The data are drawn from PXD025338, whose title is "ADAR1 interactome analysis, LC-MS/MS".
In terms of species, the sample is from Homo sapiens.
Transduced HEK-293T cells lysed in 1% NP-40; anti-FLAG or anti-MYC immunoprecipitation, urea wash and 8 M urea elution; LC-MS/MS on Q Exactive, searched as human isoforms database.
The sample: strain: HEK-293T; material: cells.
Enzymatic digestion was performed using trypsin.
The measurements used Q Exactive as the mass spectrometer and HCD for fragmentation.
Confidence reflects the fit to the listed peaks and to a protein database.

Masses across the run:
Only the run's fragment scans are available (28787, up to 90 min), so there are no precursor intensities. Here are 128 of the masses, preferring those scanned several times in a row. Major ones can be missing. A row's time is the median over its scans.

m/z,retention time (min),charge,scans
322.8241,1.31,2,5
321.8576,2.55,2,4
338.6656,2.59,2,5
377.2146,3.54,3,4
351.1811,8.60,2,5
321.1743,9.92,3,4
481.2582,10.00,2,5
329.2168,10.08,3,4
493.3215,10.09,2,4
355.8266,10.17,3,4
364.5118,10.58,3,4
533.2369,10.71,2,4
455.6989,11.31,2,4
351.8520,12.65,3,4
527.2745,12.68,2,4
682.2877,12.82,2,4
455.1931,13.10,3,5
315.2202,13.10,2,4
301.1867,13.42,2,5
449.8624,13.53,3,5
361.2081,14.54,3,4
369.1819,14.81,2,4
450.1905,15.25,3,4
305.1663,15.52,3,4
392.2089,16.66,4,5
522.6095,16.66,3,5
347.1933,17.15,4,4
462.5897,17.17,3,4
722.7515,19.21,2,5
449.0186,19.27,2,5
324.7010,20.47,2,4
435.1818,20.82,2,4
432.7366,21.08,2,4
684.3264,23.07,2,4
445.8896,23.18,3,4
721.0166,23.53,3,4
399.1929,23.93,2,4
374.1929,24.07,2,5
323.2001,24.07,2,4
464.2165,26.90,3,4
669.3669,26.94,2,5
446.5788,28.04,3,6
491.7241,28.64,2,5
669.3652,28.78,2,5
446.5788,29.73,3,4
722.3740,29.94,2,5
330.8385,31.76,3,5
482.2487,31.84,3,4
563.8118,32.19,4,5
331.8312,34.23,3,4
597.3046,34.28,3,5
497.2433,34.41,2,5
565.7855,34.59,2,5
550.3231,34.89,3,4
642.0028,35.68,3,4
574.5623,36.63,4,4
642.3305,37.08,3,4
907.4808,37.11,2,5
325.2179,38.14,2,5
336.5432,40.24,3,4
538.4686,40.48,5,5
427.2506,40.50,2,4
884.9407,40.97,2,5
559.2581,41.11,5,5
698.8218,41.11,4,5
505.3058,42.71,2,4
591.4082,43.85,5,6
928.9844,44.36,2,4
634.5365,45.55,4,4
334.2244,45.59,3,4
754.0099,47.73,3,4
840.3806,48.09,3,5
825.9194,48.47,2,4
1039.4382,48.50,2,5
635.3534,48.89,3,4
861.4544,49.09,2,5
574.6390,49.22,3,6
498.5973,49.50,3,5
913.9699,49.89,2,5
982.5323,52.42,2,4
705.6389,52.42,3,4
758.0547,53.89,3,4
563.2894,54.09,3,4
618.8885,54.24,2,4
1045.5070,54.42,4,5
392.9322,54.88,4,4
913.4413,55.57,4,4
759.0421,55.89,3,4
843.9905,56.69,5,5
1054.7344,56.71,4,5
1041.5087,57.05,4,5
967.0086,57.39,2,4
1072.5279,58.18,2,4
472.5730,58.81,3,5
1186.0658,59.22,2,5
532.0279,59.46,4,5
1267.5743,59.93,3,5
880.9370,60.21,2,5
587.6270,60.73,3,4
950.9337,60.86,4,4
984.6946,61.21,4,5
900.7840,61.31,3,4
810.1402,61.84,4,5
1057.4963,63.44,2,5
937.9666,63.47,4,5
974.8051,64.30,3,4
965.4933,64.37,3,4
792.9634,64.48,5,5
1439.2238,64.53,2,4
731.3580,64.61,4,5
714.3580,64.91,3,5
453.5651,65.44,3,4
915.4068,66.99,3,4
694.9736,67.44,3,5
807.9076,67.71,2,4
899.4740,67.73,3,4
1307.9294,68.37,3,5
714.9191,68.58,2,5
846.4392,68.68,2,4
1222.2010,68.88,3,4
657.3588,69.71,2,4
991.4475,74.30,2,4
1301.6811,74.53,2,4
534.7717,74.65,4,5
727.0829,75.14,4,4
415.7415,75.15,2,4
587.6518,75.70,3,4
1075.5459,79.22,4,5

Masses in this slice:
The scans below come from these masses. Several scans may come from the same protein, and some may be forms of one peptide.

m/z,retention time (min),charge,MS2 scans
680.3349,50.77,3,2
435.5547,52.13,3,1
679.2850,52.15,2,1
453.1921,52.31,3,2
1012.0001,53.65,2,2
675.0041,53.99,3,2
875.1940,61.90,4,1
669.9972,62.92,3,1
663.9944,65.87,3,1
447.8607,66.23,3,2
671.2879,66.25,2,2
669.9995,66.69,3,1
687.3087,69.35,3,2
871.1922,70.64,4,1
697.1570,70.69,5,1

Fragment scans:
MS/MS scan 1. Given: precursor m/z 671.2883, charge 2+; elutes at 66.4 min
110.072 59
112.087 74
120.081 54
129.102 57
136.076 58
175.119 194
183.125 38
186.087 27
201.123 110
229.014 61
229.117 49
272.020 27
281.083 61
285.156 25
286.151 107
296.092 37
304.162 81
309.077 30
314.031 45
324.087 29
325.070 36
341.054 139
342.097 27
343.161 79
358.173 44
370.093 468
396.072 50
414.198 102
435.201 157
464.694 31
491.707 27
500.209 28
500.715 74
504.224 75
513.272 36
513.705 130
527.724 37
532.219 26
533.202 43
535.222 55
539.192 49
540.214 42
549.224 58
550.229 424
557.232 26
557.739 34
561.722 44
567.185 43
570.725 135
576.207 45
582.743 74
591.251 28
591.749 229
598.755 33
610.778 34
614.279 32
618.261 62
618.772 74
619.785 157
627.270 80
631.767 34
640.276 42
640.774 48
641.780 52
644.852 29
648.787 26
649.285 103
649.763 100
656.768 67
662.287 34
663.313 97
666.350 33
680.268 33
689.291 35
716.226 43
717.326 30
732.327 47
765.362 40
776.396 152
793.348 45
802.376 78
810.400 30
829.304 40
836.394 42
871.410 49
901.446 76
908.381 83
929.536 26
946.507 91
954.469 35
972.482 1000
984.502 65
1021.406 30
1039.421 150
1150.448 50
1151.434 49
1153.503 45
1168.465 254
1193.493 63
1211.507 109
Interpreted peaks: no assignments
First choice: unidentified

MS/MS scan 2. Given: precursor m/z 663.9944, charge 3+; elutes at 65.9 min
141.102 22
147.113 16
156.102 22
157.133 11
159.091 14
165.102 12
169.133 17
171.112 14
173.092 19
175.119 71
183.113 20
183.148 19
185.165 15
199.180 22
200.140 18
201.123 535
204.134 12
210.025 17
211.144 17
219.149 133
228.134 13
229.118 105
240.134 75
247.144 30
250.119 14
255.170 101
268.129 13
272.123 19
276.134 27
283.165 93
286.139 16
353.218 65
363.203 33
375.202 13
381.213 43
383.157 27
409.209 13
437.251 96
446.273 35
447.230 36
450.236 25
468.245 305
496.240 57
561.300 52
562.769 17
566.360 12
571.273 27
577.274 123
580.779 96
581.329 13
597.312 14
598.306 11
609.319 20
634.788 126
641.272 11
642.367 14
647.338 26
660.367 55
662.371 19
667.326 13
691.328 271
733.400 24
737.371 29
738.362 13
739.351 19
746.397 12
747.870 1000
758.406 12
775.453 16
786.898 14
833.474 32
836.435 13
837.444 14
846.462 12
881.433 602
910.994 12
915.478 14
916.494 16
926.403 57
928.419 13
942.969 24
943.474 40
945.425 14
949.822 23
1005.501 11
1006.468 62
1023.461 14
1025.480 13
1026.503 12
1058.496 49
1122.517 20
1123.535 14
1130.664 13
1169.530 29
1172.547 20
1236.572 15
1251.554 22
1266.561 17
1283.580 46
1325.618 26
Interpreted peaks:
* 175.119 = y1
* 437.251 = y3
* 447.230 = y7²⁺
* 577.274 = y9²⁺
* 634.788 = y10²⁺
* 691.328 = y11²⁺
* 747.870 = y12²⁺
* 881.433 = y15²⁺
* 229.118 = b2
* 496.240 = b5
* 609.319 = b6
* 268.129 = y4-NH3²⁺
* 739.351 = y12-NH3²⁺
* 201.123 = a2
* 468.245 = a5
* 581.329 = a6
* 171.112 = internal-AV
* 272.123 = internal-GDV
* 381.213 = internal-IN(-17.03)AV
First choice: DIN(-17.03)AVLIDMERQGDVYR
Estimated confidence: 70%
Lower-ranked matches: another sequence or form (30%)
Source protein: Double-stranded RNA-specific adenosine deaminase (ADAR, P55265), if the peptide is right

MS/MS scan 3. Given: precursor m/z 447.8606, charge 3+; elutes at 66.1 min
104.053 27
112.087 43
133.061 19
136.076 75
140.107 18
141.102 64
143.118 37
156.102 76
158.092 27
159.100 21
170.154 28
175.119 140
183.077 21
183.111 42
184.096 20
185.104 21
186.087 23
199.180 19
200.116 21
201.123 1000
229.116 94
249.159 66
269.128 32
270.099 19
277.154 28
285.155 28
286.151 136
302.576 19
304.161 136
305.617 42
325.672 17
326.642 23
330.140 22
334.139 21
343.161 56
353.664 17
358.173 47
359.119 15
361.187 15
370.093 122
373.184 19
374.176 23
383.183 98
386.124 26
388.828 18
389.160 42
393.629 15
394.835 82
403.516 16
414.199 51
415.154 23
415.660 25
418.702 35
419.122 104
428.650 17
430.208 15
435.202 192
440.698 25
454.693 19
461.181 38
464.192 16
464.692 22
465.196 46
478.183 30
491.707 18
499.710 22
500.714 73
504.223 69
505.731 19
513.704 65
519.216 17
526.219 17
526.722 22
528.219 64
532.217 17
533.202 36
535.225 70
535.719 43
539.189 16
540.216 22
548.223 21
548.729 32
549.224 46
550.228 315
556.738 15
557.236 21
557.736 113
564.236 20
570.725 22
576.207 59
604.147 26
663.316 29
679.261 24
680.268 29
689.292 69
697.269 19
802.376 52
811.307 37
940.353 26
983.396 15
Interpreted peaks: no assignments
First choice: not identified

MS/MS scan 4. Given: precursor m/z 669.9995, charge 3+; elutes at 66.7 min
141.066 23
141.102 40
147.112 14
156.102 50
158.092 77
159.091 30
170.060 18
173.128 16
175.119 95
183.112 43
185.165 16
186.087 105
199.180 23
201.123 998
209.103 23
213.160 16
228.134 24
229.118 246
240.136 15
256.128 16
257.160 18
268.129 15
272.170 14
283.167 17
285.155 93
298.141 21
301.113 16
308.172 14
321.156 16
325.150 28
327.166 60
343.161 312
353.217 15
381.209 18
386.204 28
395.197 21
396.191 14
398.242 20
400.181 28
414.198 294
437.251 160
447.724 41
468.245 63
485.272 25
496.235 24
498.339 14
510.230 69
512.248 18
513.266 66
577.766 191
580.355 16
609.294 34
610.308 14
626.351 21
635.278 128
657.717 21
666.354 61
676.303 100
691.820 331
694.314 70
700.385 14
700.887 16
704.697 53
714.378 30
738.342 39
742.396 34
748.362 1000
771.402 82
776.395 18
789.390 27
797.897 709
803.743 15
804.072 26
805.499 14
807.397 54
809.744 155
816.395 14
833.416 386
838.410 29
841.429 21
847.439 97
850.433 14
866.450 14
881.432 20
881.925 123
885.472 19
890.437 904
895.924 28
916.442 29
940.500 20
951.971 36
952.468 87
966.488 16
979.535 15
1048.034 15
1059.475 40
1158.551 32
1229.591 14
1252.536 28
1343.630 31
Interpreted peaks:
* 175.119 = y1
* 437.251 = y3
* 609.294 = y5
* 738.342 = y6
* 447.724 = y7²⁺
* 512.248 = y8²⁺
* 577.766 = y9²⁺
* 635.278 = y10²⁺
* 691.820 = y11²⁺
* 748.362 = y12²⁺
* 797.897 = y13²⁺
* 833.416 = y14²⁺
* 890.437 = y15²⁺
* 229.118 = b2
* 343.161 = b3
* 414.198 = b4
* 513.266 = b5
* 626.351 = b6
* 158.092 = y1-NH3
* 321.156 = y2-NH3
* 268.129 = y4-NH3²⁺
* 789.390 = y13-NH3²⁺
* 881.432 = y15-H2O²⁺
* 881.925 = y15-NH3²⁺
* 325.150 = b3-H2O
* 396.191 = b4-H2O
* 496.235 = b5-NH3
* 201.123 = a2
* 386.204 = a4
* 485.272 = a5
* 185.165 = internal-VL-CO
* 186.087 = internal-NA
* 213.160 = internal-VL
* 228.134 = internal-IN
* 285.155 = internal-NAV
* 398.242 = internal-INAV
First choice: DINAVLIDMERQ(+0.98)GDVYR
Estimated confidence: 98%
Lower-ranked matches: none in contention
Source protein: Double-stranded RNA-specific adenosine deaminase (ADAR, P55265)

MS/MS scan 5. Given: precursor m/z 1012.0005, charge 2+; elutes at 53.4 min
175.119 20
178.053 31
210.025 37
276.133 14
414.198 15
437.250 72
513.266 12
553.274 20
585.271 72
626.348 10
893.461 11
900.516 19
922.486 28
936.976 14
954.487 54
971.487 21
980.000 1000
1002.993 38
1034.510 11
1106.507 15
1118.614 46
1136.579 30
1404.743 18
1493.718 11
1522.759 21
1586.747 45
Relative to scan 4, the neutral mass is about 15.01 Da heavier. The peaks in common include scan 4's b4, b5, b6, y1 and y3. Shifted by that mass, divided by the ion's charge: scan 4's y9²⁺ to 585.271.
Interpreted peaks:
* 175.119 = y1
* 437.250 = y3
* 893.461 = y7
* 585.271 = y9²⁺
* 954.487 = y16²⁺
* 414.198 = b4
* 513.266 = b5
* 626.348 = b6
* 1586.747 = b14
* 553.274 = y9-CH4SO²⁺
* 922.486 = y16-CH4SO²⁺
* 980.000 = parent-CH4SO²⁺
* 1002.993 = parent-H2O²⁺
First choice: DINAVLIDM(+15.99)ERQGDVYR
Estimated confidence: 99%
Lower-ranked matches: none in contention
Source protein: Double-stranded RNA-specific adenosine deaminase (ADAR, P55265)

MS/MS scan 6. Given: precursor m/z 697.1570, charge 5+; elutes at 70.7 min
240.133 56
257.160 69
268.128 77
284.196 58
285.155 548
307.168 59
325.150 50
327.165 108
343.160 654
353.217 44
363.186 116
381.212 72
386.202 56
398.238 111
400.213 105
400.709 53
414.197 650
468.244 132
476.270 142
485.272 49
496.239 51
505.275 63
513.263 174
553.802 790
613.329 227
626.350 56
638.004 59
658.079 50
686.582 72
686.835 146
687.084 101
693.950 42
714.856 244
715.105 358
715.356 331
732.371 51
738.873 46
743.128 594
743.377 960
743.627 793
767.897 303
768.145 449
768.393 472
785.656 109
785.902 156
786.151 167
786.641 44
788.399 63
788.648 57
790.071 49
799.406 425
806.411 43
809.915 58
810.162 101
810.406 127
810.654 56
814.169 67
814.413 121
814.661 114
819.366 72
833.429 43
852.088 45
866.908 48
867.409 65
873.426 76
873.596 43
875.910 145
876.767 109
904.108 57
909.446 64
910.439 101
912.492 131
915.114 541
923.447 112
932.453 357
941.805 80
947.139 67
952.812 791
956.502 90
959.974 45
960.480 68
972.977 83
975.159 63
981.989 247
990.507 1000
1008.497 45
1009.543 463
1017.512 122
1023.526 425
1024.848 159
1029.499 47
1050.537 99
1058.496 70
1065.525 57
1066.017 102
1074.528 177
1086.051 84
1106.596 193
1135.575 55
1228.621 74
Relative to scan 5, this peptide measures about 1458.76 Da heavier. Shared peaks include scan 5's b4, b5 and b6.
Interpreted peaks:
* 363.186 = y3
* 476.270 = y4
* 613.329 = y5
* 307.168 = y5²⁺
* 799.406 = y6
* 912.492 = y7
* 1009.543 = y8
* 505.275 = y8²⁺
* 1106.596 = y9
* 553.802 = y9²⁺
* 956.502 = y16²⁺
* 638.004 = y16³⁺
* 790.071 = y20³⁺
* 876.767 = y22³⁺
* 915.114 = y23³⁺
* 952.812 = y24³⁺
* 990.507 = y25³⁺
* 1023.526 = y26³⁺
* 343.160 = b3
* 414.197 = b4
* 513.263 = b5
* 626.350 = b6
* 738.873 = y13-NH3²⁺
* 325.150 = b3-H2O
* 496.239 = b5-NH3
* 386.202 = a4
* 485.272 = a5
* 284.196 = internal-AVL
* 285.155 = internal-NAV
* 398.238 = internal-INAV
First choice: DINAVLIDMERQGDVYRQGTTPPIWHLTDK
Estimated confidence: 99%
Lower-ranked matches: none in contention
Source protein: Double-stranded RNA-specific adenosine deaminase (ADAR, P55265)

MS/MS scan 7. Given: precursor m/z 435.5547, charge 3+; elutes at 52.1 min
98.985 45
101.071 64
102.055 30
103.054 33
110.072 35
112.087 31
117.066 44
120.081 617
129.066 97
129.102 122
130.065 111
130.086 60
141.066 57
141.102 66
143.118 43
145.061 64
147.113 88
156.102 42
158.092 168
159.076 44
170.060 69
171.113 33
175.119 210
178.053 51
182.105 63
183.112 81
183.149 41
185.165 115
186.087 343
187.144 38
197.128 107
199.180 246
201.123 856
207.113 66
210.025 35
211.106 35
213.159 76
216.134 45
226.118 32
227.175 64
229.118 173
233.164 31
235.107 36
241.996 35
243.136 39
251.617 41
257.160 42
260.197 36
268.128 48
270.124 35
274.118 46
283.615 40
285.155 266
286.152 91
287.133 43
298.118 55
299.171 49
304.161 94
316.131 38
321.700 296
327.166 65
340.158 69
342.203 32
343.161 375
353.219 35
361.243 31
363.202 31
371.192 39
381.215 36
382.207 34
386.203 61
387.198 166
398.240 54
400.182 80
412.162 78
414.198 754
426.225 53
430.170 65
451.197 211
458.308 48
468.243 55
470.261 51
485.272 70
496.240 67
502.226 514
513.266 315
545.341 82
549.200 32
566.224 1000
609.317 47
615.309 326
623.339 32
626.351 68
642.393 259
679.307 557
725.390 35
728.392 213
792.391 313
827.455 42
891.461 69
Compared with scan 5, the neutral mass is about 718.34 Da lighter. Shared peaks include scan 5's b4, b5, b6 and y1.
Interpreted peaks:
* 175.119 = y1
* 304.161 = y2
* 451.197 = y3
* 566.224 = y4
* 283.615 = y4²⁺
* 679.307 = y5
* 340.158 = y5²⁺
* 792.391 = y6
* 891.461 = y7
* 229.118 = b2
* 343.161 = b3
* 414.198 = b4
* 513.266 = b5
* 626.351 = b6
* 158.092 = y1-NH3
* 286.152 = y2-H2O
* 287.133 = y2-NH3
* 387.198 = y3-CH4SO
* 502.226 = y4-CH4SO
* 549.200 = y4-NH3
* 251.617 = y4-CH4SO²⁺
* 615.309 = y5-CH4SO
* 728.392 = y6-CH4SO
* 211.106 = b2-H2O
* 496.240 = b5-NH3
* 201.123 = a2
* 386.203 = a4
* 485.272 = a5
* 143.118 = internal-AV-CO
* 171.113 = internal-AV
* 185.165 = internal-VL-CO
* 186.087 = internal-NA
* 199.180 = internal-LI-CO
* 213.159 = internal-VL
* 227.175 = internal-LI
* 285.155 = internal-NAV
* 299.171 = internal-INA
* 342.203 = internal-LID
* 398.240 = internal-INAV
* 102.055 = E immonium
* 112.087 = R-NH3 immonium
First choice: DINAVLIDM(+15.99)ER
Estimated confidence: 99%
Lower-ranked matches: none in contention
Source protein: Double-stranded RNA-specific adenosine deaminase (ADAR, P55265)

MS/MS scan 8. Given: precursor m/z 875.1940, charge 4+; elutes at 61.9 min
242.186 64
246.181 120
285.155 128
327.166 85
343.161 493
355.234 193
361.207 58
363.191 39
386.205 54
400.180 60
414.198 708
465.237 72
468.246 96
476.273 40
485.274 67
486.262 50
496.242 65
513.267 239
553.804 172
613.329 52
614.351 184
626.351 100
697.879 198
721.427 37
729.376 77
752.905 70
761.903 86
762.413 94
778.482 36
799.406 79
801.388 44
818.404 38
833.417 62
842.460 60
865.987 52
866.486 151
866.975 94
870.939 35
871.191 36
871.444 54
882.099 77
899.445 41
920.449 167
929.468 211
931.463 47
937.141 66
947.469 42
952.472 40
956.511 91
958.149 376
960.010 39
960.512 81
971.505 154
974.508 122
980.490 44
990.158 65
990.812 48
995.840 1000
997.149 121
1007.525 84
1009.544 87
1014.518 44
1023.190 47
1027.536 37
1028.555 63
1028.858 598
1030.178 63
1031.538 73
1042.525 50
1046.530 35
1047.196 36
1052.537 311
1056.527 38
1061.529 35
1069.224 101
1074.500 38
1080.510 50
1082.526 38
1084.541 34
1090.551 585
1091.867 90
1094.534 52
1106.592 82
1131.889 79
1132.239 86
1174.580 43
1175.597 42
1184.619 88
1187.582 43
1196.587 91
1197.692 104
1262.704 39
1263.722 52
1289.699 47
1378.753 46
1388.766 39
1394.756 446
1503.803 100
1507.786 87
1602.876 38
Relative to scan 6, the neutral mass is about 16.00 Da heavier. The peaks in common include scan 6's y3, y4, y5, y6, y8, y9, y9²⁺ and y16²⁺. Shifted by that mass, divided by the ion's charge: scan 6's y22³⁺ to 882.099, y23³⁺ to 920.449, y24³⁺ to 958.149, y25³⁺ to 995.840, y26³⁺ to 1028.858.
Interpreted peaks:
* 363.191 = y3
* 476.273 = y4
* 613.329 = y5
* 799.406 = y6
* 1009.544 = y8
* 1106.592 = y9
* 553.804 = y9²⁺
* 956.511 = y16²⁺
* 1042.525 = y18²⁺
* 1184.619 = y20²⁺
* 882.099 = y22³⁺
* 920.449 = y23³⁺
* 958.149 = y24³⁺
* 995.840 = y25³⁺
* 1028.858 = y26³⁺
* 1052.537 = y27³⁺
* 1090.551 = y28³⁺
* 343.161 = b3
* 414.198 = b4
* 513.267 = b5
* 626.351 = b6
* 1196.587 = b21²⁺
* 1175.597 = y20-H2O²⁺
* 496.242 = b5-NH3
* 721.427 = b7-H2O
* 1187.582 = b21-H2O²⁺
* 386.205 = a4
* 485.274 = a5
* 870.939 = parent-NH3⁴⁺
* 285.155 = internal-NAV
* 400.180 = internal-QGDV
* 871.191 = parent-NH3⁴⁺ 13C
* 871.444 = parent-NH3⁴⁺ 13C2
First choice: DINAVLIDM(+15.99)ERQGDVYRQGTTPPIWHLTDK
Estimated confidence: 99%
Lower-ranked matches: none in contention
Source protein: Double-stranded RNA-specific adenosine deaminase (ADAR, P55265)

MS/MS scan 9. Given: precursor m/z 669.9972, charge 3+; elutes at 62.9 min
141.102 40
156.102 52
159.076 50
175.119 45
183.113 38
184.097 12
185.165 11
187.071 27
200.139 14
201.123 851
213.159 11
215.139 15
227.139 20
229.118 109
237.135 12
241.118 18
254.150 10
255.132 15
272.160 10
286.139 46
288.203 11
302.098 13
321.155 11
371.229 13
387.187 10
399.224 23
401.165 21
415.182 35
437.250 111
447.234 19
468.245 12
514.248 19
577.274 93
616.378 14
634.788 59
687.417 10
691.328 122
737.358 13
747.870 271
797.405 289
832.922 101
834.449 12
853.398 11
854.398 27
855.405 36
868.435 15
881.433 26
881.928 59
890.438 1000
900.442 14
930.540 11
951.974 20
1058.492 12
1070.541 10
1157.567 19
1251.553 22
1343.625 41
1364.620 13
Same precursor as scan 4, but 4 min earlier. A modification may sit on another residue here, which would move the fragments between the two sites. Recurring here: scan 4's b2, y1, y3 and y15²⁺.
Interpreted peaks:
* 175.119 = y1
* 437.250 = y3
* 737.358 = y6
* 447.234 = y7²⁺
* 577.274 = y9²⁺
* 634.788 = y10²⁺
* 691.328 = y11²⁺
* 747.870 = y12²⁺
* 797.405 = y13²⁺
* 832.922 = y14²⁺
* 890.438 = y15²⁺
* 229.118 = b2
* 415.182 = b4
* 514.248 = b5
* 321.155 = y2-NH3
* 1364.620 = y11-NH3
* 881.433 = y15-H2O²⁺
* 881.928 = y15-NH3²⁺
* 201.123 = a2
* 387.187 = a4
* 159.076 = internal-N(+0.98)A-CO
* 185.165 = internal-VL-CO
* 187.071 = internal-N(+0.98)A
* 213.159 = internal-VL
* 286.139 = internal-N(+0.98)AV
* 399.224 = internal-IN(+0.98)AV
First choice: DIN(+0.98)AVLIDMERQGDVYR
Estimated confidence: 99%
Lower-ranked matches: none in contention
Source protein: Double-stranded RNA-specific adenosine deaminase (ADAR, P55265)

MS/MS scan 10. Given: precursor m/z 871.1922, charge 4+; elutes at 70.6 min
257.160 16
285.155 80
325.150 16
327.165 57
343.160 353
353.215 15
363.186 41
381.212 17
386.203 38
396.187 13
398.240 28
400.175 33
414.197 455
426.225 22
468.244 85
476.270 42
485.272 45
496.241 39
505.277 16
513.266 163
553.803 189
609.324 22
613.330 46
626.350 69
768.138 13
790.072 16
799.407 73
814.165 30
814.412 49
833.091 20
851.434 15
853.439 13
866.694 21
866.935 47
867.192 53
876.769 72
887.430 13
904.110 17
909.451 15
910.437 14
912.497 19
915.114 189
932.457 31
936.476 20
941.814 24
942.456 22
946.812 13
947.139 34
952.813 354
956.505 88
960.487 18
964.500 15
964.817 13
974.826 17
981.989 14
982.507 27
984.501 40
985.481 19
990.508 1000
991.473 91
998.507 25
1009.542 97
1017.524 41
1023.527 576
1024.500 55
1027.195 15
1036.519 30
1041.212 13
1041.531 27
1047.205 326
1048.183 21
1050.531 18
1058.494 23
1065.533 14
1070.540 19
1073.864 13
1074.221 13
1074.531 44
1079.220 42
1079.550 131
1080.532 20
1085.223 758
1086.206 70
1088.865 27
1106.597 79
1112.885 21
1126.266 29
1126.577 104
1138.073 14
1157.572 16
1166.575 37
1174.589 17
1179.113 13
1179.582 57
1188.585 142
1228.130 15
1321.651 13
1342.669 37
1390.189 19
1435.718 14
Same neutral mass as scan 6, in a different charge state and at about the same time. Shared peaks include that scan's y9²⁺, y16²⁺, y20³⁺, y22³⁺, y23³⁺, y24³⁺, y25³⁺ and y26³⁺.
Interpreted peaks:
* 363.186 = y3
* 476.270 = y4
* 613.330 = y5
* 799.407 = y6
* 912.497 = y7
* 1009.542 = y8
* 505.277 = y8²⁺
* 1106.597 = y9
* 553.803 = y9²⁺
* 956.505 = y16²⁺
* 790.072 = y20³⁺
* 833.091 = y21³⁺
* 876.769 = y22³⁺
* 915.114 = y23³⁺
* 952.813 = y24³⁺
* 990.508 = y25³⁺
* 1023.527 = y26³⁺
* 1047.205 = y27³⁺
* 1085.223 = y28³⁺
* 814.165 = y28⁴⁺
* 343.160 = b3
* 414.197 = b4
* 513.266 = b5
* 626.350 = b6
* 1138.073 = b20²⁺
* 1188.585 = b21²⁺
* 1074.221 = b28³⁺
* 325.150 = b3-H2O
* 396.187 = b4-H2O
* 496.241 = b5-NH3
* 609.324 = b6-NH3
* 1179.582 = b21-H2O²⁺
* 386.203 = a4
* 485.272 = a5
* 866.694 = parent-H2O⁴⁺
* 866.935 = parent-NH3⁴⁺
* 285.155 = internal-NAV
* 398.240 = internal-INAV
* 814.412 = y28⁴⁺ 13C
* 867.192 = parent-NH3⁴⁺ 13C
First choice: DINAVLIDMERQGDVYRQGTTPPIWHLTDK
Estimated confidence: 99%
Lower-ranked matches: none in contention
Source protein: Double-stranded RNA-specific adenosine deaminase (ADAR, P55265)

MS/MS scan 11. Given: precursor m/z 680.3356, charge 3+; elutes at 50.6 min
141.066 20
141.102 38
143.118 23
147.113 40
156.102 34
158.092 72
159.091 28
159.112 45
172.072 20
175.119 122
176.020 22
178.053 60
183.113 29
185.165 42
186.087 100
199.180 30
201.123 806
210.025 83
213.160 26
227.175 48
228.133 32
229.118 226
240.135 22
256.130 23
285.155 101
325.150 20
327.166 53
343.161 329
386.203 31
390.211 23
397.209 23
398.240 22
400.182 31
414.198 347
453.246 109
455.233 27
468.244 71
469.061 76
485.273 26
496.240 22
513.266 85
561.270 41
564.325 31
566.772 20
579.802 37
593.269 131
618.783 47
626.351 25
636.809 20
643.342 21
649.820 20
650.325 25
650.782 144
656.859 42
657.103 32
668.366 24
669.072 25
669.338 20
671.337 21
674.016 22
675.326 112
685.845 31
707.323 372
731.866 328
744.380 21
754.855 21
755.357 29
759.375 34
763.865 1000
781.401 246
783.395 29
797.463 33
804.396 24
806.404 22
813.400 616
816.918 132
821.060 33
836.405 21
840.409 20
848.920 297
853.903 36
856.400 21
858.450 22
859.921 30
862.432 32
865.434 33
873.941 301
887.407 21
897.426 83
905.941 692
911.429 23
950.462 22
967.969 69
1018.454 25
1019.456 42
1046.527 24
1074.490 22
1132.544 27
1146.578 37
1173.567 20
Against scan 5, this peptide measures about 16.00 Da heavier. Shared peaks include that scan's b4, b5, b6 and y1. Shifted by that mass, divided by the ion's charge: scan 5's y9²⁺ to 593.269.
Interpreted peaks:
* 175.119 = y1
* 593.269 = y9²⁺
* 650.782 = y10²⁺
* 707.323 = y11²⁺
* 763.865 = y12²⁺
* 813.400 = y13²⁺
* 848.920 = y14²⁺
* 905.941 = y15²⁺
* 229.118 = b2
* 343.161 = b3
* 414.198 = b4
* 513.266 = b5
* 626.351 = b6
* 158.092 = y1-NH3
* 754.855 = y12-H2O²⁺
* 755.357 = y12-NH3²⁺
* 804.396 = y13-H2O²⁺
* 840.409 = y14-NH3²⁺
* 897.426 = y15-NH3²⁺
* 325.150 = b3-H2O
* 496.240 = b5-NH3
* 201.123 = a2
* 386.203 = a4
* 485.273 = a5
* 185.165 = internal-VL-CO
* 186.087 = internal-NA
* 199.180 = internal-LI-CO
* 213.160 = internal-VL
* 227.175 = internal-LI
* 228.133 = internal-IN
* 285.155 = internal-NAV
* 398.240 = internal-INAV
* 400.182 = internal-QGDV
First choice: DINAVLIDM(+31.99)ERQGDVYR
Estimated confidence: 85%
Lower-ranked matches: another sequence or form (15%)
Source protein: Double-stranded RNA-specific adenosine deaminase (ADAR, P55265)

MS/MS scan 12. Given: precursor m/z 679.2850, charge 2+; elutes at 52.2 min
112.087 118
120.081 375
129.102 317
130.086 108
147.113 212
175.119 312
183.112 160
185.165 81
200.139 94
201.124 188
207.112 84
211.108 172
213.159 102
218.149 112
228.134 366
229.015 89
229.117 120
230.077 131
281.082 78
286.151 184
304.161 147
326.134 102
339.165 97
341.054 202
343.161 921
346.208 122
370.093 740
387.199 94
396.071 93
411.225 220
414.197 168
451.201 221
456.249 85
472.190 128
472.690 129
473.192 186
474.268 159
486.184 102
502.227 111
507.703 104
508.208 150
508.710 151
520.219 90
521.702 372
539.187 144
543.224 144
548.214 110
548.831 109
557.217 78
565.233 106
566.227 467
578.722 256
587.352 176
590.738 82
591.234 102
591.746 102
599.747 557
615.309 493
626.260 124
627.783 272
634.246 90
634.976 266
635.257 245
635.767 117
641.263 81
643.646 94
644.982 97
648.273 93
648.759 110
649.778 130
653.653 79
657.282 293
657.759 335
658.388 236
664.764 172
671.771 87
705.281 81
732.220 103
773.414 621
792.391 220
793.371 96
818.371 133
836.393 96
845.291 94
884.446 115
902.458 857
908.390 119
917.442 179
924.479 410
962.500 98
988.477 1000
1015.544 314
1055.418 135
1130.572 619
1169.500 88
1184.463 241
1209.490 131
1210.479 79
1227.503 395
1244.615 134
Against scan 7, the neutral mass is about 52.91 Da heavier. Recurring here: that scan's b2, b3, b4, y1, y2 and y3. Moved by the same mass: scan 7's y5 to 732.220.
Interpreted peaks:
* 175.119 = y1
* 304.161 = y2
* 451.201 = y3
* 732.220 = y5
* 472.690 = y7²⁺
* 508.208 = y8²⁺
* 565.233 = y9²⁺
* 229.117 = b2
* 343.161 = b3
* 414.197 = b4
* 286.151 = y2-H2O
* 387.199 = y3-CH4SO
* 211.108 = b2-H2O
* 326.134 = b3-NH3
* 201.124 = a2
* 112.087 = R-NH3 immonium
* 508.710 = y8²⁺ 13C
First choice: DINAVLIDM(+15.99)ER with an iron(III) ion in place of three protons (+52.911 Da); the site is not settled
Estimated confidence: 90%
Lower-ranked matches: none in contention
Source protein: Double-stranded RNA-specific adenosine deaminase (ADAR, P55265)

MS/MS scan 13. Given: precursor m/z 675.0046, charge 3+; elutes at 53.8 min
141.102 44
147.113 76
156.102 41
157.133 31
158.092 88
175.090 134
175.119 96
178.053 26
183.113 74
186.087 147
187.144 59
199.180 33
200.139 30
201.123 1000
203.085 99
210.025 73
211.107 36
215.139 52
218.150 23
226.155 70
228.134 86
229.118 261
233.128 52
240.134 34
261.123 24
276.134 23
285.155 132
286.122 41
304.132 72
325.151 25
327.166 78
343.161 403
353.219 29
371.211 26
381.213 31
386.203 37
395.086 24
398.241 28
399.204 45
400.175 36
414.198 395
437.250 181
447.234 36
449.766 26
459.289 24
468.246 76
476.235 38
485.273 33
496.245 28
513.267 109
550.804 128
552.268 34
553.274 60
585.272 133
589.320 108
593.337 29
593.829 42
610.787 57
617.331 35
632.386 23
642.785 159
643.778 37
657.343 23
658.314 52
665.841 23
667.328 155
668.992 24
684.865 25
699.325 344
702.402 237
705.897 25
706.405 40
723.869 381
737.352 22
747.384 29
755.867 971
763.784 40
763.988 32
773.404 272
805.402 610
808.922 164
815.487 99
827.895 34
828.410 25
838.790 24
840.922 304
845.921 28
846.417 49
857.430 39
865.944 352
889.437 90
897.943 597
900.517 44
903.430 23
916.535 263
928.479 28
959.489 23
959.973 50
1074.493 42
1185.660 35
The same neutral mass as scan 5, in a different charge state and at about the same time. Shared peaks include that scan's b4, b5, y1, y3 and y9²⁺.
Interpreted peaks:
* 175.119 = y1
* 437.250 = y3
* 737.352 = y6
* 447.234 = y7²⁺
* 585.272 = y9²⁺
* 642.785 = y10²⁺
* 699.325 = y11²⁺
* 755.867 = y12²⁺
* 805.402 = y13²⁺
* 840.922 = y14²⁺
* 897.943 = y15²⁺
* 229.118 = b2
* 343.161 = b3
* 414.198 = b4
* 513.267 = b5
* 158.092 = y1-NH3
* 553.274 = y9-CH4SO²⁺
* 610.787 = y10-CH4SO²⁺
* 667.328 = y11-CH4SO²⁺
* 723.869 = y12-CH4SO²⁺
* 773.404 = y13-CH4SO²⁺
* 808.922 = y14-CH4SO²⁺
* 865.944 = y15-CH4SO²⁺
* 889.437 = y15-NH3²⁺
* 211.107 = b2-H2O
* 325.151 = b3-H2O
* 496.245 = b5-NH3
* 201.123 = a2
* 386.203 = a4
* 485.273 = a5
* 668.992 = parent-H2O³⁺
* 186.087 = internal-NA
* 200.139 = internal-IN-CO
* 228.134 = internal-IN
* 285.155 = internal-NAV
* 398.241 = internal-INAV
First choice: DINAVLIDM(+15.99)ERQGDVYR
Estimated confidence: 99%
Lower-ranked matches: none in contention
Source protein: Double-stranded RNA-specific adenosine deaminase (ADAR, P55265)

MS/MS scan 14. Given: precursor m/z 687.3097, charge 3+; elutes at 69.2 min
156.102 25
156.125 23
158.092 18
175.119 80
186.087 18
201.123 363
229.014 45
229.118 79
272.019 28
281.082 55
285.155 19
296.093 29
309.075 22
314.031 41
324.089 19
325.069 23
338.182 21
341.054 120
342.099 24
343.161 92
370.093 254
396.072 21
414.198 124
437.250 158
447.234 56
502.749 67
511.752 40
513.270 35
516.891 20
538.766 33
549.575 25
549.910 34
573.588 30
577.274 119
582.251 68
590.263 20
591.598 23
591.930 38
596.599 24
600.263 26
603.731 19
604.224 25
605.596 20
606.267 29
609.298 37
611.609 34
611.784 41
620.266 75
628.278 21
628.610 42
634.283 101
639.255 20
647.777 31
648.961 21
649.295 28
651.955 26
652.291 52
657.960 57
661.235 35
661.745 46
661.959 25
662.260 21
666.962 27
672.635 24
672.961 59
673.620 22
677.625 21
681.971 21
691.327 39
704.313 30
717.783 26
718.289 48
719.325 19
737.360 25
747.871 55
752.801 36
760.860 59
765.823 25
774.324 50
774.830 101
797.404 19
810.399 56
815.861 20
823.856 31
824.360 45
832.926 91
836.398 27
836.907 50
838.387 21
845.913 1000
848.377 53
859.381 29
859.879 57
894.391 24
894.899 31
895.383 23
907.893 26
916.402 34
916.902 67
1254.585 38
Relative to scan 11, this peptide measures about 20.92 Da heavier. Shared peaks include that scan's b2, b3, b4, b5 and y1. Moved by the same mass, divided by the ion's charge: scan 11's y11²⁺ to 717.783, y12²⁺ to 774.324, y13²⁺ to 823.856, y14²⁺ to 859.381, y15²⁺ to 916.402.
Interpreted peaks:
* 175.119 = y1
* 338.182 = y2
* 437.250 = y3
* 609.298 = y5
* 737.360 = y6
* 447.234 = y7²⁺
* 511.752 = y8²⁺
* 577.274 = y9²⁺
* 717.783 = y11²⁺
* 774.324 = y12²⁺
* 823.856 = y13²⁺
* 859.381 = y14²⁺
* 916.402 = y15²⁺
* 648.961 = y16³⁺
* 229.118 = b2
* 343.161 = b3
* 414.198 = b4
* 513.270 = b5
* 158.092 = y1-NH3
* 502.749 = y8-H2O²⁺
* 907.893 = y15-NH3²⁺
* 201.123 = a2
* 285.155 = internal-NAV
* 649.295 = y16³⁺ 13C
* 824.360 = y13²⁺ 13C
* 859.879 = y14²⁺ 13C
* 916.902 = y15²⁺ 13C
First choice: DINAVLIDMERQGDVYR, carrying an iron(III) ion in place of three protons (+52.911 Da) at an undetermined site
Estimated confidence: 90%
Lower-ranked matches: none in contention
Source protein: Double-stranded RNA-specific adenosine deaminase (ADAR, P55265)

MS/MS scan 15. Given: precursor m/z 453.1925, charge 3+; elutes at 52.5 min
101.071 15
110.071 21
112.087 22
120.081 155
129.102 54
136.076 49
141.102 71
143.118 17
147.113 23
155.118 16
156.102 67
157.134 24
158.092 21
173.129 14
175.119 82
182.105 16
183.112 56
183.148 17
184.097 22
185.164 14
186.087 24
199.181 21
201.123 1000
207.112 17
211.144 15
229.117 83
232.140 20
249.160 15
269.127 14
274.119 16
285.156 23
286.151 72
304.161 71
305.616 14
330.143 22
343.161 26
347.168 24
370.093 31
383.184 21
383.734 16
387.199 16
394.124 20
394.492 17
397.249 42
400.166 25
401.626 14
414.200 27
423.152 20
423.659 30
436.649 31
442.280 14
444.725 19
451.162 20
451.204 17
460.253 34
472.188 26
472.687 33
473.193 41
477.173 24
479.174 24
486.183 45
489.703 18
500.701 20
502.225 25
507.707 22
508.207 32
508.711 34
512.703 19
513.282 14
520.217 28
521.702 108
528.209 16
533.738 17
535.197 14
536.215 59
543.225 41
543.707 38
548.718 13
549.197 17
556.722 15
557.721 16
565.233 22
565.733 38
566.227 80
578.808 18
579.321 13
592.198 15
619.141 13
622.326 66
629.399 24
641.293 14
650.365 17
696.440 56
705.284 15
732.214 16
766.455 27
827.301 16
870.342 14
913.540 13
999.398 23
The same neutral mass as scan 12, at another charge and at about the same time. Recurring here: that scan's b4, y1, y2, y3, y5, y7²⁺, y8²⁺ and y9²⁺.
Interpreted peaks:
* 175.119 = y1
* 304.161 = y2
* 451.204 = y3
* 619.141 = y4
* 732.214 = y5
* 423.152 = y6²⁺
* 472.687 = y7²⁺
* 508.207 = y8²⁺
* 565.233 = y9²⁺
* 229.117 = b2
* 343.161 = b3
* 414.200 = b4
* 158.092 = y1-NH3
* 286.151 = y2-H2O
* 387.199 = y3-CH4SO
* 827.301 = y6-H2O
* 556.722 = y9-NH3²⁺
* 201.123 = a2
* 285.156 = internal-NAV
* 112.087 = R-NH3 immonium
* 508.711 = y8²⁺ 13C
First choice: DINAVLIDM(+15.99)ER with an iron(III) ion in place of three protons (+52.911 Da); the site is not settled
Estimated confidence: 90%
Lower-ranked matches: none in contention
Source protein: Double-stranded RNA-specific adenosine deaminase (ADAR, P55265)

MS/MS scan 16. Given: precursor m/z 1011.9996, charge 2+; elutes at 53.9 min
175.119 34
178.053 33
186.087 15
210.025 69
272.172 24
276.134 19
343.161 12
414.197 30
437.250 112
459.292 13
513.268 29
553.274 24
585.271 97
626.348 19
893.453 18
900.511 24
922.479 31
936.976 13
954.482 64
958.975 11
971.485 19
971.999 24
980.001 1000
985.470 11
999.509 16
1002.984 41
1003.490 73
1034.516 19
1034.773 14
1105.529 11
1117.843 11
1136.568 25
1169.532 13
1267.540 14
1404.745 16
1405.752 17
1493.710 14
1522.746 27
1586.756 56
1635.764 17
Same precursor as scan 5 and at about the same time. Shared peaks include that scan's b5, b6, b14, y1, y3, y7, y9²⁺ and y16²⁺.
Interpreted peaks:
* 175.119 = y1
* 437.250 = y3
* 893.453 = y7
* 1169.532 = y9
* 585.271 = y9²⁺
* 954.482 = y16²⁺
* 343.161 = b3
* 414.197 = b4
* 513.268 = b5
* 626.348 = b6
* 1586.756 = b14
* 553.274 = y9-CH4SO²⁺
* 1267.540 = y10-NH3
* 1493.710 = y12-NH3
* 922.479 = y16-CH4SO²⁺
* 1522.746 = b14-CH4SO
* 980.001 = parent-CH4SO²⁺
* 1002.984 = parent-H2O²⁺
* 1003.490 = parent-NH3²⁺
First choice: DINAVLIDM(+15.99)ERQGDVYR
Estimated confidence: 99%
Lower-ranked matches: none in contention
Source protein: Double-stranded RNA-specific adenosine deaminase (ADAR, P55265)

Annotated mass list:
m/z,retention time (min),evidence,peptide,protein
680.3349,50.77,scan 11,DINAVLIDM(+31.99)ERQGDVYR,ADAR
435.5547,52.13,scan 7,DINAVLIDM(+15.99)ER,ADAR
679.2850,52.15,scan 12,"DINAVLIDM(+15.99)ER plus an iron(III) ion in place of three protons (+52.911 Da), site not determined",ADAR
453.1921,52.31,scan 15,DINAVLIDM(+15.99)ER with an iron(III) ion in place of three protons (+52.911 Da); the site is not settled,ADAR
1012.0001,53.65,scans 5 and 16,DINAVLIDM(+15.99)ERQGDVYR,ADAR
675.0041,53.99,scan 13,DINAVLIDM(+15.99)ERQGDVYR,ADAR
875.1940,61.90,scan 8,DINAVLIDM(+15.99)ERQGDVYRQGTTPPIWHLTDK,ADAR
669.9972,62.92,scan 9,DIN(+0.98)AVLIDMERQGDVYR,ADAR
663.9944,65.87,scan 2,DIN(-17.03)AVLIDMERQGDVYR (uncertain),"ADAR, if the peptide is right"
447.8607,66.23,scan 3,unassigned,-
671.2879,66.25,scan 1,unassigned,-
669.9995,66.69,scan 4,DINAVLIDMERQ(+0.98)GDVYR,ADAR
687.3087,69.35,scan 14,"DINAVLIDMERQGDVYR plus an iron(III) ion in place of three protons (+52.911 Da), site not determined",ADAR
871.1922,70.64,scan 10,DINAVLIDMERQGDVYRQGTTPPIWHLTDK,ADAR
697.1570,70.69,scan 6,DINAVLIDMERQGDVYRQGTTPPIWHLTDK,ADAR

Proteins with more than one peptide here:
- Scans 4, 5, 6, 7, 8, 9, 10, 11, 12, 13, 14, 15 and 16: 3 peptides of Double-stranded RNA-specific adenosine deaminase (ADAR, P55265). These scans cover residues 329-358 of its 1226 residues. Scan 2 may belong here too.